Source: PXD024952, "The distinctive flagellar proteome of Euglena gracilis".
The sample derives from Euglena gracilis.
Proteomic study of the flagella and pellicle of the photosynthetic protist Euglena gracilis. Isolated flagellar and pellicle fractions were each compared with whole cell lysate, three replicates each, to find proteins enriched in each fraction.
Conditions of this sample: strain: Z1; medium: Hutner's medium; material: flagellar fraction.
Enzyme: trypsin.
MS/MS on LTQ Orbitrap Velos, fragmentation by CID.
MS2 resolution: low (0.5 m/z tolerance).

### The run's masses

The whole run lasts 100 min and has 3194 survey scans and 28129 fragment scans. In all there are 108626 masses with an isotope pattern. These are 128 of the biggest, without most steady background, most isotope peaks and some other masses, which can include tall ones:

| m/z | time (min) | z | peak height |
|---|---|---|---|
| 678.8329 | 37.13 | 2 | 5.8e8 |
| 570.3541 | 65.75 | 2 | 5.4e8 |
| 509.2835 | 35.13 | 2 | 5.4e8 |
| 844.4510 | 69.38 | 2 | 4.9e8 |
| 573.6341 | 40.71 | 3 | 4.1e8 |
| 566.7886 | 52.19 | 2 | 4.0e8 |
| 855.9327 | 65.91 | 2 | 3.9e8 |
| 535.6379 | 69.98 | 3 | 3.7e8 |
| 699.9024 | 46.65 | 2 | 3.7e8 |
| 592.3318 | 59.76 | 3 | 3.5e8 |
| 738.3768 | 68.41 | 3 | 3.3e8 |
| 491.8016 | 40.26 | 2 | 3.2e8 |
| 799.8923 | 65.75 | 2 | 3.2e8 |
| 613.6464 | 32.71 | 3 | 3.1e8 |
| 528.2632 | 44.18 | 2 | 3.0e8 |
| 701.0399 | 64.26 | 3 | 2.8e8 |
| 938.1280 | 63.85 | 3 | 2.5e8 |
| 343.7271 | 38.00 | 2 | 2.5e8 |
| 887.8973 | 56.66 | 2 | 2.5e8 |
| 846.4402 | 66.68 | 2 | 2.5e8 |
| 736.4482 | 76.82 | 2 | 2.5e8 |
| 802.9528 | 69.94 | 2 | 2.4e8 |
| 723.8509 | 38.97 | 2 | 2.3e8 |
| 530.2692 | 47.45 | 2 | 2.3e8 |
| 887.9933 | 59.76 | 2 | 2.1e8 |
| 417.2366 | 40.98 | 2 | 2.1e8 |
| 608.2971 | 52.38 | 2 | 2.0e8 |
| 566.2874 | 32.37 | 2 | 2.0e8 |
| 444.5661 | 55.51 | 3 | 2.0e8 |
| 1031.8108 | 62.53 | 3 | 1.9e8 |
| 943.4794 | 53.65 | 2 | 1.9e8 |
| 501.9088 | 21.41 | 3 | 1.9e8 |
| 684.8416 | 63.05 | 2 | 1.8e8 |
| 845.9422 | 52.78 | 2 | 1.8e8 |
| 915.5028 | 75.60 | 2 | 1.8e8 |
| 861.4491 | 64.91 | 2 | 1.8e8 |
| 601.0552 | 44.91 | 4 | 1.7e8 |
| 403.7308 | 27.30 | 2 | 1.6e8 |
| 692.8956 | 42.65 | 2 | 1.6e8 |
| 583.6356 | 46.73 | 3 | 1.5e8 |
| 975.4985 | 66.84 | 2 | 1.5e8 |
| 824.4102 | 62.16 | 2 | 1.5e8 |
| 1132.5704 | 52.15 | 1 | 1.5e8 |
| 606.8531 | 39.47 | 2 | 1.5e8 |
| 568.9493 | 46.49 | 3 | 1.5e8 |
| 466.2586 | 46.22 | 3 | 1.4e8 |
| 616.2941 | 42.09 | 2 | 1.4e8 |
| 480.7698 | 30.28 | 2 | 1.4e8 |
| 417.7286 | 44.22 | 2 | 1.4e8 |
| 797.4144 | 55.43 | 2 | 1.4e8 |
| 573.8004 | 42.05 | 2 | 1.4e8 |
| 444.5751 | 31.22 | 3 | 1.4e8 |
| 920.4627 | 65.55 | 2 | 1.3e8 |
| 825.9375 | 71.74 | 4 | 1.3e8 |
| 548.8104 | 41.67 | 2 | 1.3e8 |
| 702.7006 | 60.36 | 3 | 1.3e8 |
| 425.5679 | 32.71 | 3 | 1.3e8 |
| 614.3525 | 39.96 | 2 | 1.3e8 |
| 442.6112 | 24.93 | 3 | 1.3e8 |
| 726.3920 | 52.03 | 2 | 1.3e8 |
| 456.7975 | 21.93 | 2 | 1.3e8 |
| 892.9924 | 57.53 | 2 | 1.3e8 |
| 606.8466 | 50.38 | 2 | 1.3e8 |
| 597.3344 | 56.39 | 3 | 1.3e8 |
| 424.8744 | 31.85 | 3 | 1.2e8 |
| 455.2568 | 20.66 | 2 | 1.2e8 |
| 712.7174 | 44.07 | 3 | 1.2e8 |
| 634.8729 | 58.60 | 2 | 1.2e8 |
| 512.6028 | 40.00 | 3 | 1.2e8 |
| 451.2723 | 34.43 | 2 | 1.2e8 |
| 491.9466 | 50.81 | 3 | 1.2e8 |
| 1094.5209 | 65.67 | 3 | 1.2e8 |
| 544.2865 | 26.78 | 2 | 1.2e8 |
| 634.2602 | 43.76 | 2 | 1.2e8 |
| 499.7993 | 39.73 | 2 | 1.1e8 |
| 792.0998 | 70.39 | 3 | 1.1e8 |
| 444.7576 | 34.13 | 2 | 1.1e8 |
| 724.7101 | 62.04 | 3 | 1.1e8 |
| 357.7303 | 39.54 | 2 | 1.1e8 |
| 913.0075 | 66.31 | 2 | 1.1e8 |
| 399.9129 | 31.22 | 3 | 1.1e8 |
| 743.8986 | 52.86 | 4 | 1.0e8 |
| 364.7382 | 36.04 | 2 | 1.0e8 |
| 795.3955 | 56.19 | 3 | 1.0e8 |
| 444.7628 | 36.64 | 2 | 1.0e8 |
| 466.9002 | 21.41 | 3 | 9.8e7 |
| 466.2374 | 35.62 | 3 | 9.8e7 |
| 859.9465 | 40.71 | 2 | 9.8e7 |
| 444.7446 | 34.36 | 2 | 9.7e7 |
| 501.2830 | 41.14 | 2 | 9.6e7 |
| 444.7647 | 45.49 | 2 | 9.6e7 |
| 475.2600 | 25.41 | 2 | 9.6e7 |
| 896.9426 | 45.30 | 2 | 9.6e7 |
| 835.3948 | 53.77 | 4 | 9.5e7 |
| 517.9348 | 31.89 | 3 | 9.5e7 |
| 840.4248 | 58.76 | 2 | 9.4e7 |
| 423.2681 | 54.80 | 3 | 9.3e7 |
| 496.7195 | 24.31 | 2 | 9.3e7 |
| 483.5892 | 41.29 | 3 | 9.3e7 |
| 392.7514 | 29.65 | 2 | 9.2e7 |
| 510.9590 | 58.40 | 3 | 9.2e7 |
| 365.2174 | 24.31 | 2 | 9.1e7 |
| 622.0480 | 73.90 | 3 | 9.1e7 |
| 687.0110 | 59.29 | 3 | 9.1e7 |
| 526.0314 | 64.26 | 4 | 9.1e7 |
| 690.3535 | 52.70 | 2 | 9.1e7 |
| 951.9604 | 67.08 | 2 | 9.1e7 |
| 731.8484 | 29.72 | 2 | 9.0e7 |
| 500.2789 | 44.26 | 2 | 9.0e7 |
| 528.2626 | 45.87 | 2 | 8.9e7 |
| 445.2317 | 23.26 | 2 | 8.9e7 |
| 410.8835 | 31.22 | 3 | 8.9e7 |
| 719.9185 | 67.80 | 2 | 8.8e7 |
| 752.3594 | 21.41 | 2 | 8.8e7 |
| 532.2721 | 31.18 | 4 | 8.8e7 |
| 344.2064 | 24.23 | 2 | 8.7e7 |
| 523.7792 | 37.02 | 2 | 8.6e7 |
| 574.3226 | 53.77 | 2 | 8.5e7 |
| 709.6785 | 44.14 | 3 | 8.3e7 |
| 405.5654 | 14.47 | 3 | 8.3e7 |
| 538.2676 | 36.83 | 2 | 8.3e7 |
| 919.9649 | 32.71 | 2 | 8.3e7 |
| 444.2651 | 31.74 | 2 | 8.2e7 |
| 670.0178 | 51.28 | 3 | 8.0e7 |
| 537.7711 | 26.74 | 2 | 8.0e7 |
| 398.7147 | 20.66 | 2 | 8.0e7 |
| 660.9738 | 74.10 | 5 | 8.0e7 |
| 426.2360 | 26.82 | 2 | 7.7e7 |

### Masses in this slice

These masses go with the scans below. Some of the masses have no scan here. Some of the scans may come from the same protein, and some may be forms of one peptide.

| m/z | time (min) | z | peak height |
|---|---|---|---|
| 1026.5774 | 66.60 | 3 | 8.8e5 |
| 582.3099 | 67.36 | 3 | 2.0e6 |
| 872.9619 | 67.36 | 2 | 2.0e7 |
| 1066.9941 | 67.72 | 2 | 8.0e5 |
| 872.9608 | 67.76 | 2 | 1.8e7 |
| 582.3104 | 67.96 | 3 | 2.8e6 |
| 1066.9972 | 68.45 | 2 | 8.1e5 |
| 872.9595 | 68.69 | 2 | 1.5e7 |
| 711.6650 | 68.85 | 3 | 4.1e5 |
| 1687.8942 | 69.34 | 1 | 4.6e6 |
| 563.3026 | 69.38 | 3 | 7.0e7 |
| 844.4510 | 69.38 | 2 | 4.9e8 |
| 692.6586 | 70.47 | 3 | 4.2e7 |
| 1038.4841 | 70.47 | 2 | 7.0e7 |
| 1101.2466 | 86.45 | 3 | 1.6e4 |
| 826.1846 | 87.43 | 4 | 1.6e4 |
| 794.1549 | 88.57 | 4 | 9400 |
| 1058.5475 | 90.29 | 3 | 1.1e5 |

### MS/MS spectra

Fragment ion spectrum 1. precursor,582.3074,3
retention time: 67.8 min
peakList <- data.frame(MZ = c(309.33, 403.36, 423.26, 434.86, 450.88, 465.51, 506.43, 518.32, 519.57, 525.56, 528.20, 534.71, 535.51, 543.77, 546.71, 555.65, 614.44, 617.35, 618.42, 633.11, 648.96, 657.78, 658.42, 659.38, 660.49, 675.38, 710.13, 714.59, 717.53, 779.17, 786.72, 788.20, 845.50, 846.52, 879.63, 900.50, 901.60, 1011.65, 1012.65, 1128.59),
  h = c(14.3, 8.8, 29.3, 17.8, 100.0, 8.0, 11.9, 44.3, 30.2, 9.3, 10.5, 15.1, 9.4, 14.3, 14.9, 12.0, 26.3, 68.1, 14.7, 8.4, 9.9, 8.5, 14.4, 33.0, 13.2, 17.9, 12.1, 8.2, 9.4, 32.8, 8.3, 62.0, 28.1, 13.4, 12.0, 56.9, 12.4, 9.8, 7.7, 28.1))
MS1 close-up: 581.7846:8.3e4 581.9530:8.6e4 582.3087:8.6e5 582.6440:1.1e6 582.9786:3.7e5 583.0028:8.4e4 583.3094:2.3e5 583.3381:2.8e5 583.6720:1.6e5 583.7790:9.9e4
Assignment: AVFLDLE(cam)PSVVDEVR
Conf.: more likely than not, 75%
Also possible: n/a
Peak annotations: 450.88 -> y8^2+ | 617.35 -> y5 | 788.20 -> y13^2+ | 900.50 -> y8 | 518.32 -> y4 | 659.38 -> b6 | 779.17 -> y13-H2O^2+ | 423.26 -> b7^2+ | 845.50 -> b7 | 1128.59 -> b10 | 614.44 -> b11^2+ | 618.42 -> y5 iso1 | 543.77 -> y9^2+ | 309.33 -> y5^2+ | 846.52 -> b7 iso1 | 660.49 -> b6 iso1 | 901.60 -> y8 iso1 | 506.43 -> b9-H2O^2+ | 648.96 -> y11-H2O^2+ | 403.36 -> y3 or a4 | 657.78 -> y11^2+ | 714.59 -> y12^2+

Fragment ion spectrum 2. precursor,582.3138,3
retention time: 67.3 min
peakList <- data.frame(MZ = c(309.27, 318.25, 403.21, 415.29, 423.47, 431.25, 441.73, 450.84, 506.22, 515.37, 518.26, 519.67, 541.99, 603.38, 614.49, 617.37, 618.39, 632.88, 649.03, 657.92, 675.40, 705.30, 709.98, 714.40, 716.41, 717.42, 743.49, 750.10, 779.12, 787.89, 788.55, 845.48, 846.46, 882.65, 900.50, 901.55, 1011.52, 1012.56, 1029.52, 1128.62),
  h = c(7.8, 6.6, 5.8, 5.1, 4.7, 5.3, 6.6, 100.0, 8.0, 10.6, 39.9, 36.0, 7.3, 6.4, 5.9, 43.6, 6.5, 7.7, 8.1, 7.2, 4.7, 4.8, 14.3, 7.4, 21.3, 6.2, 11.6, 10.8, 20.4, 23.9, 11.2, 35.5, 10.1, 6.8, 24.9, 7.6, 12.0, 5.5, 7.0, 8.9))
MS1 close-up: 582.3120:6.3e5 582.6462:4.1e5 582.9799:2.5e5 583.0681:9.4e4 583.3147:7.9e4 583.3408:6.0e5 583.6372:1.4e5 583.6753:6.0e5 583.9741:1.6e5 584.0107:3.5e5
Assignment: AVFLD(cam)LEPSVVDEVR
Conf.: more likely than not, 75%
Also possible: AVFLDLE(cam)PSVVDEVR - less likely, 10%
Peak annotations for the first candidate: 450.84 -> y8^2+ | 617.37 -> y5 | 518.26 -> y4 | 845.48 -> b7 | 900.50 -> y8 | 787.89 -> y13^2+ | 716.41 -> y6 or b6 | 779.12 -> y13-H2O^2+ | 1011.52 -> b9-H2O or y9-H2O | 515.37 -> y9^2+ or b9^2+ | 846.46 -> b7 iso1 | 1128.62 -> b10 | 649.03 -> y11-H2O^2+ | 309.27 -> y5^2+ | 901.55 -> y8 iso1 | 714.40 -> y12^2+ | 657.92 -> y11^2+ | 441.73 -> y8-H2O^2+ | 318.25 -> b3 | 618.39 -> y5 iso1 | 603.38 -> b5 | 614.49 -> b11^2+ | 403.21 -> y3 | 431.25 -> b4 | 423.47 -> b7^2+

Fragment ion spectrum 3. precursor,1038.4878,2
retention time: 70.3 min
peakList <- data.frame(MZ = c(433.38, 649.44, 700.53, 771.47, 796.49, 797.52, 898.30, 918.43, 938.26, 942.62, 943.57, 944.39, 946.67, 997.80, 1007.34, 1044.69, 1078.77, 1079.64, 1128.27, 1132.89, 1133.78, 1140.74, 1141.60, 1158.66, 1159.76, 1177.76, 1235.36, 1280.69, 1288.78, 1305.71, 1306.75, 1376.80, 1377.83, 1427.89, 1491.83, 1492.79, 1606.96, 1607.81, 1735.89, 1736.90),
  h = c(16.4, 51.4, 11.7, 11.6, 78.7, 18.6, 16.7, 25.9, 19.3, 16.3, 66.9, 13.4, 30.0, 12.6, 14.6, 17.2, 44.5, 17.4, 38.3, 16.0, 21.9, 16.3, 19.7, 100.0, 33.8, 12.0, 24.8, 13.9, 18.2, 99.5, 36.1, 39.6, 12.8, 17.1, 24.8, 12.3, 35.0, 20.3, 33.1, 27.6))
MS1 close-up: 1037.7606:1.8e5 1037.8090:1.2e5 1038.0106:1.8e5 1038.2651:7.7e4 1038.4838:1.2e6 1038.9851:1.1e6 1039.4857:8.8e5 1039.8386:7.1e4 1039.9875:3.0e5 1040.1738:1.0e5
Assignment: AIGVEDDAFNTFFSETGAGK
Conf.: almost certain, 99%
Also possible: n/a
Peak annotations: 1158.66 -> y11 | 1305.71 -> y12 | 796.49 -> y8 | 943.57 -> y9 | 649.44 -> y7 | 1376.80 -> y13 | 1306.75 -> y12 iso1 | 1606.96 -> y15 | 1159.76 -> y11 iso1 | 1735.89 -> y16 | 946.67 -> y18^2+ | 1736.90 -> y16 iso1 | 1491.83 -> y14 | 1133.78 -> b11 | 1607.81 -> y15 iso1 | 1141.60 -> y11-NH3 | 797.52 -> y8 iso1 | 1288.78 -> y12-NH3 | 1044.69 -> y10 | 1427.89 -> b13 | 433.38 -> y5 | 1140.74 -> y11-H2O | 1280.69 -> b12 | 944.39 -> y9 iso1 | 1377.83 -> y13 iso1 | 1492.79 -> y14 iso1 | 700.53 -> b7 | 771.47 -> b8

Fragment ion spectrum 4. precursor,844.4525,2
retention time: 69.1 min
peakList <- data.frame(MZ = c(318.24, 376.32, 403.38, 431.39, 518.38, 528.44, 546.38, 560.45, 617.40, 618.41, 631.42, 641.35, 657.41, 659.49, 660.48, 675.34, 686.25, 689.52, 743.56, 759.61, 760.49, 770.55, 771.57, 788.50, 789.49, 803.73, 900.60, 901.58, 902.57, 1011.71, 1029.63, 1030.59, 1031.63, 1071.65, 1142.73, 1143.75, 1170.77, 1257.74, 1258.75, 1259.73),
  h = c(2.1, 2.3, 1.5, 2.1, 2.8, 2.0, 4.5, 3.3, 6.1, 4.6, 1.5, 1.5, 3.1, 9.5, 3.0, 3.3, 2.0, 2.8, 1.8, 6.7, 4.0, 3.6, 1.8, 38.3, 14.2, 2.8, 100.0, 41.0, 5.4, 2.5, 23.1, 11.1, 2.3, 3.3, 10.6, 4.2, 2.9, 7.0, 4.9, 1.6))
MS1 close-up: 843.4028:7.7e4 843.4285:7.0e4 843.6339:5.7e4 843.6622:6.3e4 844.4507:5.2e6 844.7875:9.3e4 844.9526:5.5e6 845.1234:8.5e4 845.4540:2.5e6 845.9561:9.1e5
Assignment: AVFLDLEPSVVDEVR
Conf.: almost certain, 99%
Also possible: n/a
Peak annotations: 900.60 -> y8 | 901.58 -> y8 iso1 | 788.50 -> b7 | 1029.63 -> y9 | 789.49 -> b7 iso1 | 1030.59 -> y9 iso1 | 1142.73 -> y10 | 659.49 -> b6 | 759.61 -> y13^2+ | 617.40 -> y5 | 546.38 -> b5 | 1143.75 -> y10 iso1 | 770.55 -> b7-H2O | 1071.65 -> b10 | 660.48 -> b6 iso1 | 1170.77 -> b11 | 1011.71 -> y9-H2O | 431.39 -> b4 | 318.24 -> b3 | 528.44 -> b5-H2O | 771.57 -> b7-H2O iso1

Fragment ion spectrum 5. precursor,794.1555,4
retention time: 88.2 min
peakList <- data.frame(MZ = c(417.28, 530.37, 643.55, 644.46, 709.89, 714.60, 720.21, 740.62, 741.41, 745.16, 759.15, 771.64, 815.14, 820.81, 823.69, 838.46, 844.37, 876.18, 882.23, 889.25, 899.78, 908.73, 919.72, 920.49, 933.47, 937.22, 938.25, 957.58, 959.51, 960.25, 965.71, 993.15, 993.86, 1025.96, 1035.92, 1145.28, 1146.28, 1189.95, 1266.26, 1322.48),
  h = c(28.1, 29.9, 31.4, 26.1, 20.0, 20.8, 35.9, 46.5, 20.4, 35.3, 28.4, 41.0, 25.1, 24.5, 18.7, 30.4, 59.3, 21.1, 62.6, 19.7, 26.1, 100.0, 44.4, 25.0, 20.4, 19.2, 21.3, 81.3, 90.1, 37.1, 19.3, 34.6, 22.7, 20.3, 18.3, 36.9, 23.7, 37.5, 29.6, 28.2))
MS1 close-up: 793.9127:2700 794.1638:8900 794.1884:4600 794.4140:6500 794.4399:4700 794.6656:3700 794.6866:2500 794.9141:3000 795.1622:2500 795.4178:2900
Assignment: LADN(deam)C(cam)TGLQGFLAFHAVGGGTGSGLGALLLER
Conf.: about even, 40%
Also possible: LADNC(cam)TGLQ(deam)GFLAFHAVGGGTGSGLGALLLER - less likely, 20%; LADNC(cam)TGLQGFLAFHAVGGGTGSGLGALLLER as its M+1 isotope - less likely, 10%
Peak annotations for the first candidate: 908.73 -> b17^2+ | 771.64 -> y7 | 643.55 -> y5 | 530.37 -> y4 | 1266.26 -> b27^2+ | 417.28 -> y3 | 714.60 -> y6

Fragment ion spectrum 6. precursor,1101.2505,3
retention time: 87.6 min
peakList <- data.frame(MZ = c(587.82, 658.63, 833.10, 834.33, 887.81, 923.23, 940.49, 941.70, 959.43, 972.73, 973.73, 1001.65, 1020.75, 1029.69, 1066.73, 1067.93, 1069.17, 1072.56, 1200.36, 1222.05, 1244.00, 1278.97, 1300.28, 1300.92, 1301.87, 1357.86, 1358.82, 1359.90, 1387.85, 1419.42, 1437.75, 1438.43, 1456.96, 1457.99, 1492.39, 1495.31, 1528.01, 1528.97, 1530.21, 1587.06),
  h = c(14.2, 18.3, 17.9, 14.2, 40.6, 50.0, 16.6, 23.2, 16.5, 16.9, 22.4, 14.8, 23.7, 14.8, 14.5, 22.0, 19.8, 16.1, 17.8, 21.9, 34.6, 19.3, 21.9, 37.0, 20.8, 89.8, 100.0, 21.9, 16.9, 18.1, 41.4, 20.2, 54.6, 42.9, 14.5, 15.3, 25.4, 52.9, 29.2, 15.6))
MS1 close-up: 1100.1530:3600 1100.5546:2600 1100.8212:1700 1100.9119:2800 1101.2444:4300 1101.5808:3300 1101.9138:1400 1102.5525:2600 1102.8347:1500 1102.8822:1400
Assignment: KLADNC(cam)TGLQGFLAFHAVGGGTGSGLGALLLER as its M+1 isotope
Conf.: more likely than not, 65%
Also possible: KLADN(deam)C(cam)TGLQGFLAFHAVGGGTGSGLGALLLER - less likely, 15%
Peak annotations for the first candidate: 1357.86 -> y15 | 1456.96 -> y16 | 923.23 -> b17^2+ | 1457.99 -> y16 iso1 | 887.81 -> b16^2+ | 1300.92 -> y14 | 1244.00 -> y13 | 1528.01 -> y17 | 1020.75 -> b20-H2O^2+ or y31^3+ | 941.70 -> y9 | 973.73 -> b9 | 1300.28 -> y27^2+ | 1301.87 -> y14 iso1 | 833.10 -> y18^2+ | 1200.36 -> b25-H2O^2+ | 972.73 -> b18^2+ | 1072.56 -> y22^2+ | 1587.06 -> y32^2+ | 1029.69 -> b20^2+

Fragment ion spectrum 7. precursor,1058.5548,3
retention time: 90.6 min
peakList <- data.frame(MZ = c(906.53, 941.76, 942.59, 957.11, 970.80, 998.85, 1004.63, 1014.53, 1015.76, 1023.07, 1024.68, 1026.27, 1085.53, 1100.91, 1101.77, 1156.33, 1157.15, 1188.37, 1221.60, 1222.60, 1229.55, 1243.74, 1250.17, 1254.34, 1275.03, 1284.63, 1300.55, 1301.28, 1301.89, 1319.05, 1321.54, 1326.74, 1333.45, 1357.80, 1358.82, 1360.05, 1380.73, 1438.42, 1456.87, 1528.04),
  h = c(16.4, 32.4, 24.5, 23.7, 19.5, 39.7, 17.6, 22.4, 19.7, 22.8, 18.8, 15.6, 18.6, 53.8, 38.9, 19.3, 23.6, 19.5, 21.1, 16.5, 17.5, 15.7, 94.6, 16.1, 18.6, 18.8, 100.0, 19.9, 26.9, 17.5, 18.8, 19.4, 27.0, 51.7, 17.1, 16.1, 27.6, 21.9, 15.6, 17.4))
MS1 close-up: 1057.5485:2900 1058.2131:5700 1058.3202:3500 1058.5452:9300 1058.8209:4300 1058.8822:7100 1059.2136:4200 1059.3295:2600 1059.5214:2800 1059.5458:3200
Assignment: LADNC(cam)TGLQGFLAFHAVGGGTGSGLGALLLER as its M+1 isotope
Conf.: about even, 55%
Also possible: LADNC(cam)TGLQ(deam)GFLAFHAVGGGTGSGLGALLLER - less likely, 20%
Peak annotations for the first candidate: 1300.55 -> y27^2+ or y14 | 1250.17 -> y26^2+ | 1100.91 -> y23^2+ | 1357.80 -> y15 | 998.85 -> y21^2+ | 941.76 -> y9 | 942.59 -> y9 iso1 | 1085.53 -> y11 | 1528.04 -> y17 | 1358.82 -> y15 iso1 | 906.53 -> y19^2+ | 1243.74 -> y13 | 1456.87 -> y16

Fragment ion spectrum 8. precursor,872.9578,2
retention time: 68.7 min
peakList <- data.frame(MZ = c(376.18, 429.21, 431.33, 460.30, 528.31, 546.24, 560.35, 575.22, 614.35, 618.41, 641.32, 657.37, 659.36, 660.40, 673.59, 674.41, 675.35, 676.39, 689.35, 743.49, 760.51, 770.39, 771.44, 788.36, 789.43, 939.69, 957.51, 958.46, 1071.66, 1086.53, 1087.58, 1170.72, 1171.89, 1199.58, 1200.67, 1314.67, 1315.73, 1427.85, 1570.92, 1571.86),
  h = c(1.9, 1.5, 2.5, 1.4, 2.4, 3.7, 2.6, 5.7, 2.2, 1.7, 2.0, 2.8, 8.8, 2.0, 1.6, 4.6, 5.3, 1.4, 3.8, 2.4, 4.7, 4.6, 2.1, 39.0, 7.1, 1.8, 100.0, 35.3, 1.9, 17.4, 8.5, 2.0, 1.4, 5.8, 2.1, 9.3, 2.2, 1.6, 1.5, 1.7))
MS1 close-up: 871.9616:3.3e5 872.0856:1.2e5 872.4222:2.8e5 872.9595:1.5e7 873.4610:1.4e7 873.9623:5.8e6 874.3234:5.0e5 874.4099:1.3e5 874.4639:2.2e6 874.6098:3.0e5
Relative to scan 4, the neutral mass is about 57.01 Da heavier. Recurring here: that scan's b4, b5, b6, b7, b10 and b11. Moved by the same mass: that scan's y5 to 674.41, y8 to 957.51, y9 to 1086.53, y10 to 1199.58.
Assignment: AVFLDLEPSVVDE(cam)VR
Conf.: about even, 60%
Also possible: AVFLDLEPSVVD(cam)EVR - less likely, 10%
Peak annotations for the first candidate: 957.51 -> y8 | 788.36 -> b7 | 958.46 -> y8 iso1 | 1086.53 -> y9 | 1314.67 -> y11 | 659.36 -> b6 | 1087.58 -> y9 iso1 | 789.43 -> b7 iso1 | 1199.58 -> y10 | 575.22 -> y4 | 760.51 -> a7 | 770.39 -> b7-H2O | 674.41 -> y5 | 546.24 -> b5 | 657.37 -> y5-NH3 | 431.33 -> b4 | 528.31 -> b5-H2O | 1315.73 -> y11 iso1 | 1200.67 -> y10 iso1 | 771.44 -> b7-H2O iso1 | 641.32 -> b6-H2O | 660.40 -> b6 iso1 | 1170.72 -> b11 | 1071.66 -> b10 | 460.30 -> y3 | 1171.89 -> b11 iso1

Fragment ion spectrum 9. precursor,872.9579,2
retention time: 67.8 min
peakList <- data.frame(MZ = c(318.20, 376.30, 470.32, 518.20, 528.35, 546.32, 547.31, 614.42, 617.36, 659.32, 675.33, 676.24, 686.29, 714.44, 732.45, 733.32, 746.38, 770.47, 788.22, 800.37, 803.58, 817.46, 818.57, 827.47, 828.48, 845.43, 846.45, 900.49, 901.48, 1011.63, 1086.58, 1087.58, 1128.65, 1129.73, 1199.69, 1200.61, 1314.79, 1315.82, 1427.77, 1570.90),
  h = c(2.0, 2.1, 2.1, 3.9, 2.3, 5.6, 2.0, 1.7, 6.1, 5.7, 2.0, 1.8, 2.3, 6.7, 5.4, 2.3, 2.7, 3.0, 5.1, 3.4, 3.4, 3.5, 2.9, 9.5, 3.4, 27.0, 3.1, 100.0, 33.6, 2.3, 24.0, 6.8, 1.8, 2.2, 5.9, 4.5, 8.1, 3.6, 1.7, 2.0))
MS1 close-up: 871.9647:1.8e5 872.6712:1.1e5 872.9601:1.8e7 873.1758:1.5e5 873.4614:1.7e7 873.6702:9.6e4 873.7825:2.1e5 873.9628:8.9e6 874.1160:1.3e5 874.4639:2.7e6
Relative to scan 4, the neutral mass is about 57.01 Da heavier. Shared peaks include scan 4's b3, b5, b6, y5 and y8. Moved by the same mass, divided by the ion's charge: that scan's b7 to 845.43, b10 to 1128.65, y9 to 1086.58, y13^2+ to 788.22.
Assignment: AVFLDLE(cam)PSVVDEVR
Conf.: highly likely, 90%
Also possible: n/a
Peak annotations: 900.49 -> y8 | 901.48 -> y8 iso1 | 845.43 -> b7 | 1086.58 -> y9 | 827.47 -> b7-H2O | 1314.79 -> y11 | 1087.58 -> y9 iso1 | 714.44 -> y12^2+ | 617.36 -> y5 | 659.32 -> b6 | 546.32 -> b5 | 788.22 -> y13^2+ | 518.20 -> y4 | 1315.82 -> y11 iso1 | 817.46 -> a7 | 803.58 -> y7 | 828.48 -> b7-H2O iso1 | 846.45 -> b7 iso1 | 1011.63 -> b9-H2O | 528.35 -> b5-H2O | 547.31 -> b5 iso1 | 318.20 -> b3 | 1570.90 -> b14 | 1128.65 -> b10 | 1427.77 -> y12

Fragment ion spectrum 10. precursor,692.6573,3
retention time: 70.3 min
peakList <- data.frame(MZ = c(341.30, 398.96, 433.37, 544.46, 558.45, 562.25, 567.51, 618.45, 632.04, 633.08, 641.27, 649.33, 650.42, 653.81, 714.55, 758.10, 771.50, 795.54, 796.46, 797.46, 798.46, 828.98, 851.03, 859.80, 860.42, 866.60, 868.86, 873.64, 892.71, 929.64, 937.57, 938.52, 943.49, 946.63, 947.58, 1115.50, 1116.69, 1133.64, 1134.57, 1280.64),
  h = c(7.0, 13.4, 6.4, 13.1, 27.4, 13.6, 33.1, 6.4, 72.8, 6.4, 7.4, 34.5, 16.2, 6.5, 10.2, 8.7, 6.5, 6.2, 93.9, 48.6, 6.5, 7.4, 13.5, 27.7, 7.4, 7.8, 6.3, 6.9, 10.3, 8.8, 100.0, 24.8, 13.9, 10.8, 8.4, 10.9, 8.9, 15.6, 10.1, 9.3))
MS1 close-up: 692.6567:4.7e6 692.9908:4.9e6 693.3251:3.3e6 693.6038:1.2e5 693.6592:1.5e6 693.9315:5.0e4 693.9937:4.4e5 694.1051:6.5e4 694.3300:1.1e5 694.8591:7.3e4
The same neutral mass as scan 3, at another charge and at about the same time. The peaks in common include that scan's b8, b11, b12, y5, y7, y8, y9 and y18^2+.
Assignment: AIGVEDDAFNTFFSETGAGK
Conf.: highly likely, 90%
Also possible: n/a
Peak annotations: 796.46 -> y8 | 632.04 -> b12-H2O^2+ | 797.46 -> y8 iso1 | 649.33 -> y7 | 567.51 -> b11^2+ | 558.45 -> b11-H2O^2+ | 650.42 -> y7 iso1 | 1133.64 -> b11 | 943.49 -> y9 | 562.25 -> y6 | 398.96 -> y8^2+ | 1115.50 -> b11-H2O | 946.63 -> y18^2+ | 892.71 -> b17-H2O^2+ | 714.55 -> b13^2+ | 1134.57 -> b11 iso1 | 1280.64 -> b12 | 1116.69 -> b11-H2O iso1 | 758.10 -> b14^2+ | 341.30 -> b4 | 771.50 -> b8 | 653.81 -> y12^2+ | 433.37 -> y5 | 868.86 -> y16^2+

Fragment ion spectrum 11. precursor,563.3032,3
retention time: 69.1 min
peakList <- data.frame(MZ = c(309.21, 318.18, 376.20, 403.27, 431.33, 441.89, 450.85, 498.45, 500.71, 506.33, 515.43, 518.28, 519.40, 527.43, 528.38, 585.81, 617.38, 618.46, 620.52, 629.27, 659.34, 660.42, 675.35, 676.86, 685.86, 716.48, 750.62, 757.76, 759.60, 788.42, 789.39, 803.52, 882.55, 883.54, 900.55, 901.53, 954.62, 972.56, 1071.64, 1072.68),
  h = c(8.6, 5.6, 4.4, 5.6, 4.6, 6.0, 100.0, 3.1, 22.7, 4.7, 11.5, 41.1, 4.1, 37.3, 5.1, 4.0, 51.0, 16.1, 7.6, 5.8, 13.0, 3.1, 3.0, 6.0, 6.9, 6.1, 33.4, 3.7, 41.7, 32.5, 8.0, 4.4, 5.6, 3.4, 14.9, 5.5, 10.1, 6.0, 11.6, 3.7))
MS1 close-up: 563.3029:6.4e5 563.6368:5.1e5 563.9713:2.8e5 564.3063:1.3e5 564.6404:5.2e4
Same neutral mass as scan 4, in a different charge state and at about the same time. The peaks in common include scan 4's b3, b4, b6, b7, b10, y5, y8 and y13^2+.
Assignment: AVFLDLEPSVVDEVR
Conf.: almost certain, 99%
Also possible: n/a
Peak annotations: 450.85 -> y8^2+ | 617.38 -> y5 | 759.60 -> y13^2+ | 518.28 -> y4 | 527.43 -> b10-H2O^2+ | 750.62 -> y13-H2O^2+ | 788.42 -> b7 | 618.46 -> y5 iso1 | 900.55 -> y8 | 659.34 -> b6 | 1071.64 -> b10 | 515.43 -> y9^2+ | 954.62 -> b9-H2O | 309.21 -> y5^2+ | 789.39 -> b7 iso1 | 685.86 -> y12^2+ | 716.48 -> y6 | 441.89 -> y8-H2O^2+ | 676.86 -> y12-H2O^2+ | 972.56 -> b9 | 629.27 -> y11^2+ | 318.18 -> b3 | 882.55 -> y8-H2O | 403.27 -> y3 | 901.53 -> y8 iso1 | 506.33 -> y9-H2O^2+ | 431.33 -> b4 | 803.52 -> y7 | 519.40 -> y4 iso1 | 585.81 -> b11^2+ | 1072.68 -> b10 iso1 | 660.42 -> b6 iso1

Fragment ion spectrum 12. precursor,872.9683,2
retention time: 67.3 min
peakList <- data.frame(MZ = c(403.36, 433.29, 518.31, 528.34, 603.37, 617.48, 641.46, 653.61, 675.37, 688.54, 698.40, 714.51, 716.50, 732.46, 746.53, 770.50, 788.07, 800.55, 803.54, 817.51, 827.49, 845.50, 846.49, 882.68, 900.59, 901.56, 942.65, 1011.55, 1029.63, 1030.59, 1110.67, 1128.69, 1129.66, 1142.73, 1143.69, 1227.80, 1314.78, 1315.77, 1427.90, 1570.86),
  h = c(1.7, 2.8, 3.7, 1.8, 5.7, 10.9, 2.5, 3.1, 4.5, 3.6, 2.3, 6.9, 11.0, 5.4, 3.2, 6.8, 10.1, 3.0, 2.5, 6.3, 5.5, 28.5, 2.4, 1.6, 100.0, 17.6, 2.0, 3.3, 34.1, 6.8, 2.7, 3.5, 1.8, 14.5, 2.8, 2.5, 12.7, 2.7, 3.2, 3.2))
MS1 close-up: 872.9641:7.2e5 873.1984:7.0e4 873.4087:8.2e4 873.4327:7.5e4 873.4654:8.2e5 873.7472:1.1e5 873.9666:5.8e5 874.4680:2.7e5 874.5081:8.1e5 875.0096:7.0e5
Same precursor as scan 9 and at about the same time. A modification may sit on another residue here, which would move the fragments between the two sites. Recurring here: that scan's y4, y5, y7, y8, y11, y12, y12^2+ and y13^2+.
Assignment: AVFLD(cam)LEPSVVDEVR
Conf.: highly likely, 90%
Also possible: n/a
Peak annotations: 900.59 -> y8 | 1029.63 -> y9 | 845.50 -> b7 | 901.56 -> y8 iso1 | 1142.73 -> y10 | 1314.78 -> y11 | 716.50 -> y6 or b6 | 617.48 -> y5 | 788.07 -> y13^2+ | 714.51 -> y12^2+ | 1030.59 -> y9 iso1 | 817.51 -> a7 | 603.37 -> b5 | 827.49 -> b7-H2O | 518.31 -> y4 | 688.54 -> a6 | 1128.69 -> b10 | 1570.86 -> b14 | 1427.90 -> y12 | 1143.69 -> y10 iso1 | 1315.77 -> y11 iso1 | 1110.67 -> b10-H2O | 1227.80 -> b11 | 803.54 -> y7 | 846.49 -> b7 iso1 | 942.65 -> b8 | 1129.66 -> b10 iso1 | 882.68 -> y8-H2O

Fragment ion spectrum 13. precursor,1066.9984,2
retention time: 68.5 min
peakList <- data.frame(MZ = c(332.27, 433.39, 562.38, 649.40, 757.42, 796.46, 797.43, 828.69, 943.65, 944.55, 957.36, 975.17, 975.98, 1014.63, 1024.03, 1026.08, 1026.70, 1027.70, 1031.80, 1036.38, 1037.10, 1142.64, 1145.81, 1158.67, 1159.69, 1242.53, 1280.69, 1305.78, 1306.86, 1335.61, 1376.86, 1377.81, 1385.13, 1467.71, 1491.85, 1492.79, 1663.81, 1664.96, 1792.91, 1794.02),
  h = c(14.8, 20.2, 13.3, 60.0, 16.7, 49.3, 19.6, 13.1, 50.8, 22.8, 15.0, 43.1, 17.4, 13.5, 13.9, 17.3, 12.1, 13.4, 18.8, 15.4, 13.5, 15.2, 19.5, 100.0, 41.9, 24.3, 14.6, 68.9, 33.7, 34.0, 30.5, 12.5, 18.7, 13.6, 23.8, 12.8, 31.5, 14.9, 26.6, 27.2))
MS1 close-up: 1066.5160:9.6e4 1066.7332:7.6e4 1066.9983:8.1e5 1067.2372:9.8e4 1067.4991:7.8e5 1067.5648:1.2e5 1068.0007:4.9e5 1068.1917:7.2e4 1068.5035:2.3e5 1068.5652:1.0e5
Compared with scan 3, this peptide measures about 57.02 Da heavier. Shared peaks include that scan's y5, y7, y8, y9, y11, y12, y13 and y14. Moved by the same mass, divided by the ion's charge: that scan's b7 to 757.42, b8 to 828.69, y15 to 1663.81, y16 to 1792.91, y18^2+ to 975.17.
Assignment: AIGVED(cam)DAFNTFFSETGAGK
Conf.: more likely than not, 65%
Also possible: AIGVEDD(cam)AFNTFFSETGAGK - less likely, 20%; AIGVE(cam)DDAFNTFFSETGAGK - less likely, 5%
Peak annotations for the first candidate: 1158.67 -> y11 | 1305.78 -> y12 | 649.40 -> y7 | 943.65 -> y9 | 796.46 -> y8 | 975.17 -> y18^2+ | 1159.69 -> y11 iso1 | 1306.86 -> y12 iso1 | 1663.81 -> y15 | 1376.86 -> y13 | 1794.02 -> y16 iso1 | 1792.91 -> y16 | 1491.85 -> y14 | 944.55 -> y9 iso1 | 433.39 -> y5 | 797.43 -> y8 iso1 | 1031.80 -> y19^2+ | 757.42 -> b7 | 1664.96 -> y15 iso1 | 332.27 -> y4 | 1467.71 -> b13-NH3 | 562.38 -> y6 | 828.69 -> b8 | 1492.79 -> y14 iso1 | 1377.81 -> y13 iso1 | 1026.70 -> y10-H2O

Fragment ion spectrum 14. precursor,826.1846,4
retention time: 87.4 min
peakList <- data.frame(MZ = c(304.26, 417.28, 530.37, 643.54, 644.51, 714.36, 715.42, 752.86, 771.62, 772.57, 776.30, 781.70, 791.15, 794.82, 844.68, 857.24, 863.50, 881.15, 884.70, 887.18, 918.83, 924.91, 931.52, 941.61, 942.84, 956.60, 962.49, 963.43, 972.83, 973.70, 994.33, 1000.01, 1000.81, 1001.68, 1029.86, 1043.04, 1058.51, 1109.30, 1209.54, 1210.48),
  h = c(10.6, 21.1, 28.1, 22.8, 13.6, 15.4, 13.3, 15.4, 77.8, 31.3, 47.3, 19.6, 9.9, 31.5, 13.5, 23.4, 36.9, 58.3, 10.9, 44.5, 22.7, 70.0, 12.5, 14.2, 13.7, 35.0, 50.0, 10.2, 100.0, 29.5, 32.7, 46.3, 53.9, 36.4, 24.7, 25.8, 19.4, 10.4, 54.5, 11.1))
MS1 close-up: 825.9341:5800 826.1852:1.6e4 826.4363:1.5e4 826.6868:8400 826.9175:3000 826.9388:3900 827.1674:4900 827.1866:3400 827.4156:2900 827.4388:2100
Assignment: KLADNC(cam)TGLQ(deam)GFLAFHAVGGGTGSGLGALLLER
Conf.: less likely, 30%
Also possible: KLADN(deam)C(cam)TGLQGFLAFHAVGGGTGSGLGALLLER - less likely, 25%; KLADNC(cam)TGLQGFLAFHAVGGGTGSGLGALLLER as its M+1 isotope - less likely, 10%
Peak annotations for the first candidate: 771.62 -> y7 | 1209.54 -> b25^2+ | 887.18 -> b28^3+ | 863.50 -> b27^3+ | 772.57 -> y7 iso1 | 530.37 -> y4 | 643.54 -> y5 | 417.28 -> y3 | 1058.51 -> b21^2+ | 714.36 -> y6 | 941.61 -> y9 | 844.68 -> b26^3+ | 884.70 -> y8 | 304.26 -> y2 | 1109.30 -> b22^2+

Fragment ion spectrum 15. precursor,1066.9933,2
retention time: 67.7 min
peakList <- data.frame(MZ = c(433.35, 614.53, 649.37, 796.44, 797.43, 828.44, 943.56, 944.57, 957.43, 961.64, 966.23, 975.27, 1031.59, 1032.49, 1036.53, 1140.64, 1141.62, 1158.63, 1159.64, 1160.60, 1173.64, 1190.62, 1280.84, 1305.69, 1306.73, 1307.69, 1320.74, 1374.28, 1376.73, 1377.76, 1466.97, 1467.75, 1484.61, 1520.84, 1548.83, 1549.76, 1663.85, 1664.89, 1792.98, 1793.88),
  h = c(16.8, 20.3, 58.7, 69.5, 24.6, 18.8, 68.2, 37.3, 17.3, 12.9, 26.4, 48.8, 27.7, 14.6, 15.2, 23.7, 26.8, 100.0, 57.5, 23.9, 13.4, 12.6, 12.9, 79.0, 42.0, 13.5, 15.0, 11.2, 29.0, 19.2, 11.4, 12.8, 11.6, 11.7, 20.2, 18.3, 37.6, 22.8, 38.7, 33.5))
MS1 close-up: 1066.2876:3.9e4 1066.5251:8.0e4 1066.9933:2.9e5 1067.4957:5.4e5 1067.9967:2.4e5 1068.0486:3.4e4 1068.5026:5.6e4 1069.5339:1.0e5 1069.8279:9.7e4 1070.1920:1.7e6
Relative to scan 3, this peptide measures about 57.01 Da heavier. Shared peaks include that scan's y5, y7, y8, y9, y11, y12 and y13. Shifted by that mass: that scan's b8 to 828.44, b11 to 1190.62, b13 to 1484.61, y14 to 1548.83, y15 to 1663.85.
Assignment: AIGVEDD(cam)AFNTFFSETGAGK
Conf.: more likely than not, 75%
Also possible: AIGVED(cam)DAFNTFFSETGAGK - less likely, 15%
Peak annotations for the first candidate: 1158.63 -> y11 | 1305.69 -> y12 | 796.44 -> y8 | 943.56 -> y9 | 649.37 -> y7 | 1159.64 -> y11 iso1 | 975.27 -> y18^2+ | 1306.73 -> y12 iso1 | 1792.98 -> y16 | 1663.85 -> y15 | 944.57 -> y9 iso1 | 1793.88 -> y16 iso1 | 1376.73 -> y13 | 1031.59 -> y19^2+ | 1141.62 -> y11-NH3 | 966.23 -> y18-H2O^2+ | 797.43 -> y8 iso1 | 1140.64 -> y11-H2O | 1664.89 -> y15 iso1 | 1548.83 -> y14 | 1377.76 -> y13 iso1 | 828.44 -> b8 | 1549.76 -> y14 iso1 | 957.43 -> b9-H2O | 433.35 -> y5 | 1320.74 -> b12-NH3 | 1173.64 -> b11-NH3 | 1467.75 -> b13-NH3 | 1190.62 -> b11 | 1484.61 -> b13

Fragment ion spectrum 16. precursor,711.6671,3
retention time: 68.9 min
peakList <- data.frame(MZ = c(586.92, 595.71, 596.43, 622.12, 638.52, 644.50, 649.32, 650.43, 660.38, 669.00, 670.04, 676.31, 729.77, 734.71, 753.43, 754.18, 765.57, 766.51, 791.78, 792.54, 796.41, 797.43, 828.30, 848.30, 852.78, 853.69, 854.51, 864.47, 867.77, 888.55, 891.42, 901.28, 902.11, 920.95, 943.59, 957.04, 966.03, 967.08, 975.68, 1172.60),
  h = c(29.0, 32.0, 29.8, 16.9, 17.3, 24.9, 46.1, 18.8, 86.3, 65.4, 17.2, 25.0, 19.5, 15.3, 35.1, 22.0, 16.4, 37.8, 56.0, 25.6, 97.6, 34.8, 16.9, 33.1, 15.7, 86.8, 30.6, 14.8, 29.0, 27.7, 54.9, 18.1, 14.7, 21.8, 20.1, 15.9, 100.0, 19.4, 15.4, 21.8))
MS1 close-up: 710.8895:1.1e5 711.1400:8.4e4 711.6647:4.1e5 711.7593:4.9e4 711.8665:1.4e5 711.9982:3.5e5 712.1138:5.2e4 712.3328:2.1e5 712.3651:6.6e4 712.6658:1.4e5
Assignment: AIGVEDD(cam)AFNTFFSETGAGK
Conf.: less likely, 15%
Also possible: AIGVED(cam)DAFNTFFSETGAGK - less likely, 15%; AIGVE(cam)DDAFNTFFSETGAGK - less likely, 10%
Peak annotations for the first candidate: 796.41 -> y8 | 660.38 -> b12-H2O^2+ | 649.32 -> y7 | 797.43 -> y8 iso1 | 595.71 -> b11^2+ | 586.92 -> b11-H2O^2+ | 920.95 -> b17-H2O^2+ | 943.59 -> y9 | 650.43 -> y7 iso1 | 901.28 -> b16^2+ | 828.30 -> b8

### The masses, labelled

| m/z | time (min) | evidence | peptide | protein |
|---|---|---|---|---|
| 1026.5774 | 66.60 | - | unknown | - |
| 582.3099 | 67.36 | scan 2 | AVFLD(cam)LEPSVVDEVR (site uncertain) | TUBA |
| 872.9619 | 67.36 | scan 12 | AVFLD(cam)LEPSVVDEVR | TUBA |
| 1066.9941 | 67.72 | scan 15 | AIGVEDD(cam)AFNTFFSETGAGK (site uncertain) | TUBA |
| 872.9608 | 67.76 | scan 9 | AVFLDLE(cam)PSVVDEVR | TUBA |
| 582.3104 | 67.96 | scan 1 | AVFLDLE(cam)PSVVDEVR (uncertain) | TUBA, if the peptide is right |
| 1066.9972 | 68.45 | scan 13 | AIGVED(cam)DAFNTFFSETGAGK (site uncertain) | TUBA |
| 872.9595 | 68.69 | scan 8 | AVFLDLEPSVVDE(cam)VR (uncertain) | TUBA, if the peptide is right |
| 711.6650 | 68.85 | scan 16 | AIGVEDD(cam)AFNTFFSETGAGK (only a guess) | TUBA, if the peptide is right |
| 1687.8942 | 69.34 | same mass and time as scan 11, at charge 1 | AVFLDLEPSVVDEVR | TUBA |
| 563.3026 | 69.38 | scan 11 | AVFLDLEPSVVDEVR | TUBA |
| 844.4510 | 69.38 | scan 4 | AVFLDLEPSVVDEVR | TUBA |
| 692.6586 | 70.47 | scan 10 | AIGVEDDAFNTFFSETGAGK | TUBA |
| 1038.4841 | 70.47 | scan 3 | AIGVEDDAFNTFFSETGAGK | TUBA |
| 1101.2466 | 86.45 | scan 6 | KLADNC(cam)TGLQGFLAFHAVGGGTGSGLGALLLER as its M+1 isotope (modification uncertain) | a variant or close relative of TUBA |
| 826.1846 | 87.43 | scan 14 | KLADNC(cam)TGLQ(deam)GFLAFHAVGGGTGSGLGALLLER (only a guess) | a variant or close relative of TUBA, if the peptide is right |
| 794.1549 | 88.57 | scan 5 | LADN(deam)C(cam)TGLQGFLAFHAVGGGTGSGLGALLLER (only a guess) | a variant or close relative of TUBA, if the peptide is right |
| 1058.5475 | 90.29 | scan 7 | LADNC(cam)TGLQGFLAFHAVGGGTGSGLGALLLER as its M+1 isotope (uncertain) | a variant or close relative of TUBA, if the peptide is right |

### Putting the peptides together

- Scans 2, 3, 4, 6, 9, 10, 11, 12, 13 and 15: 3 peptides of Tubulin alpha chain (TUBA, P33625, Euglena gracilis) or of its close relatives. Scans 1, 5, 7, 8, 14 and 16 may belong here too.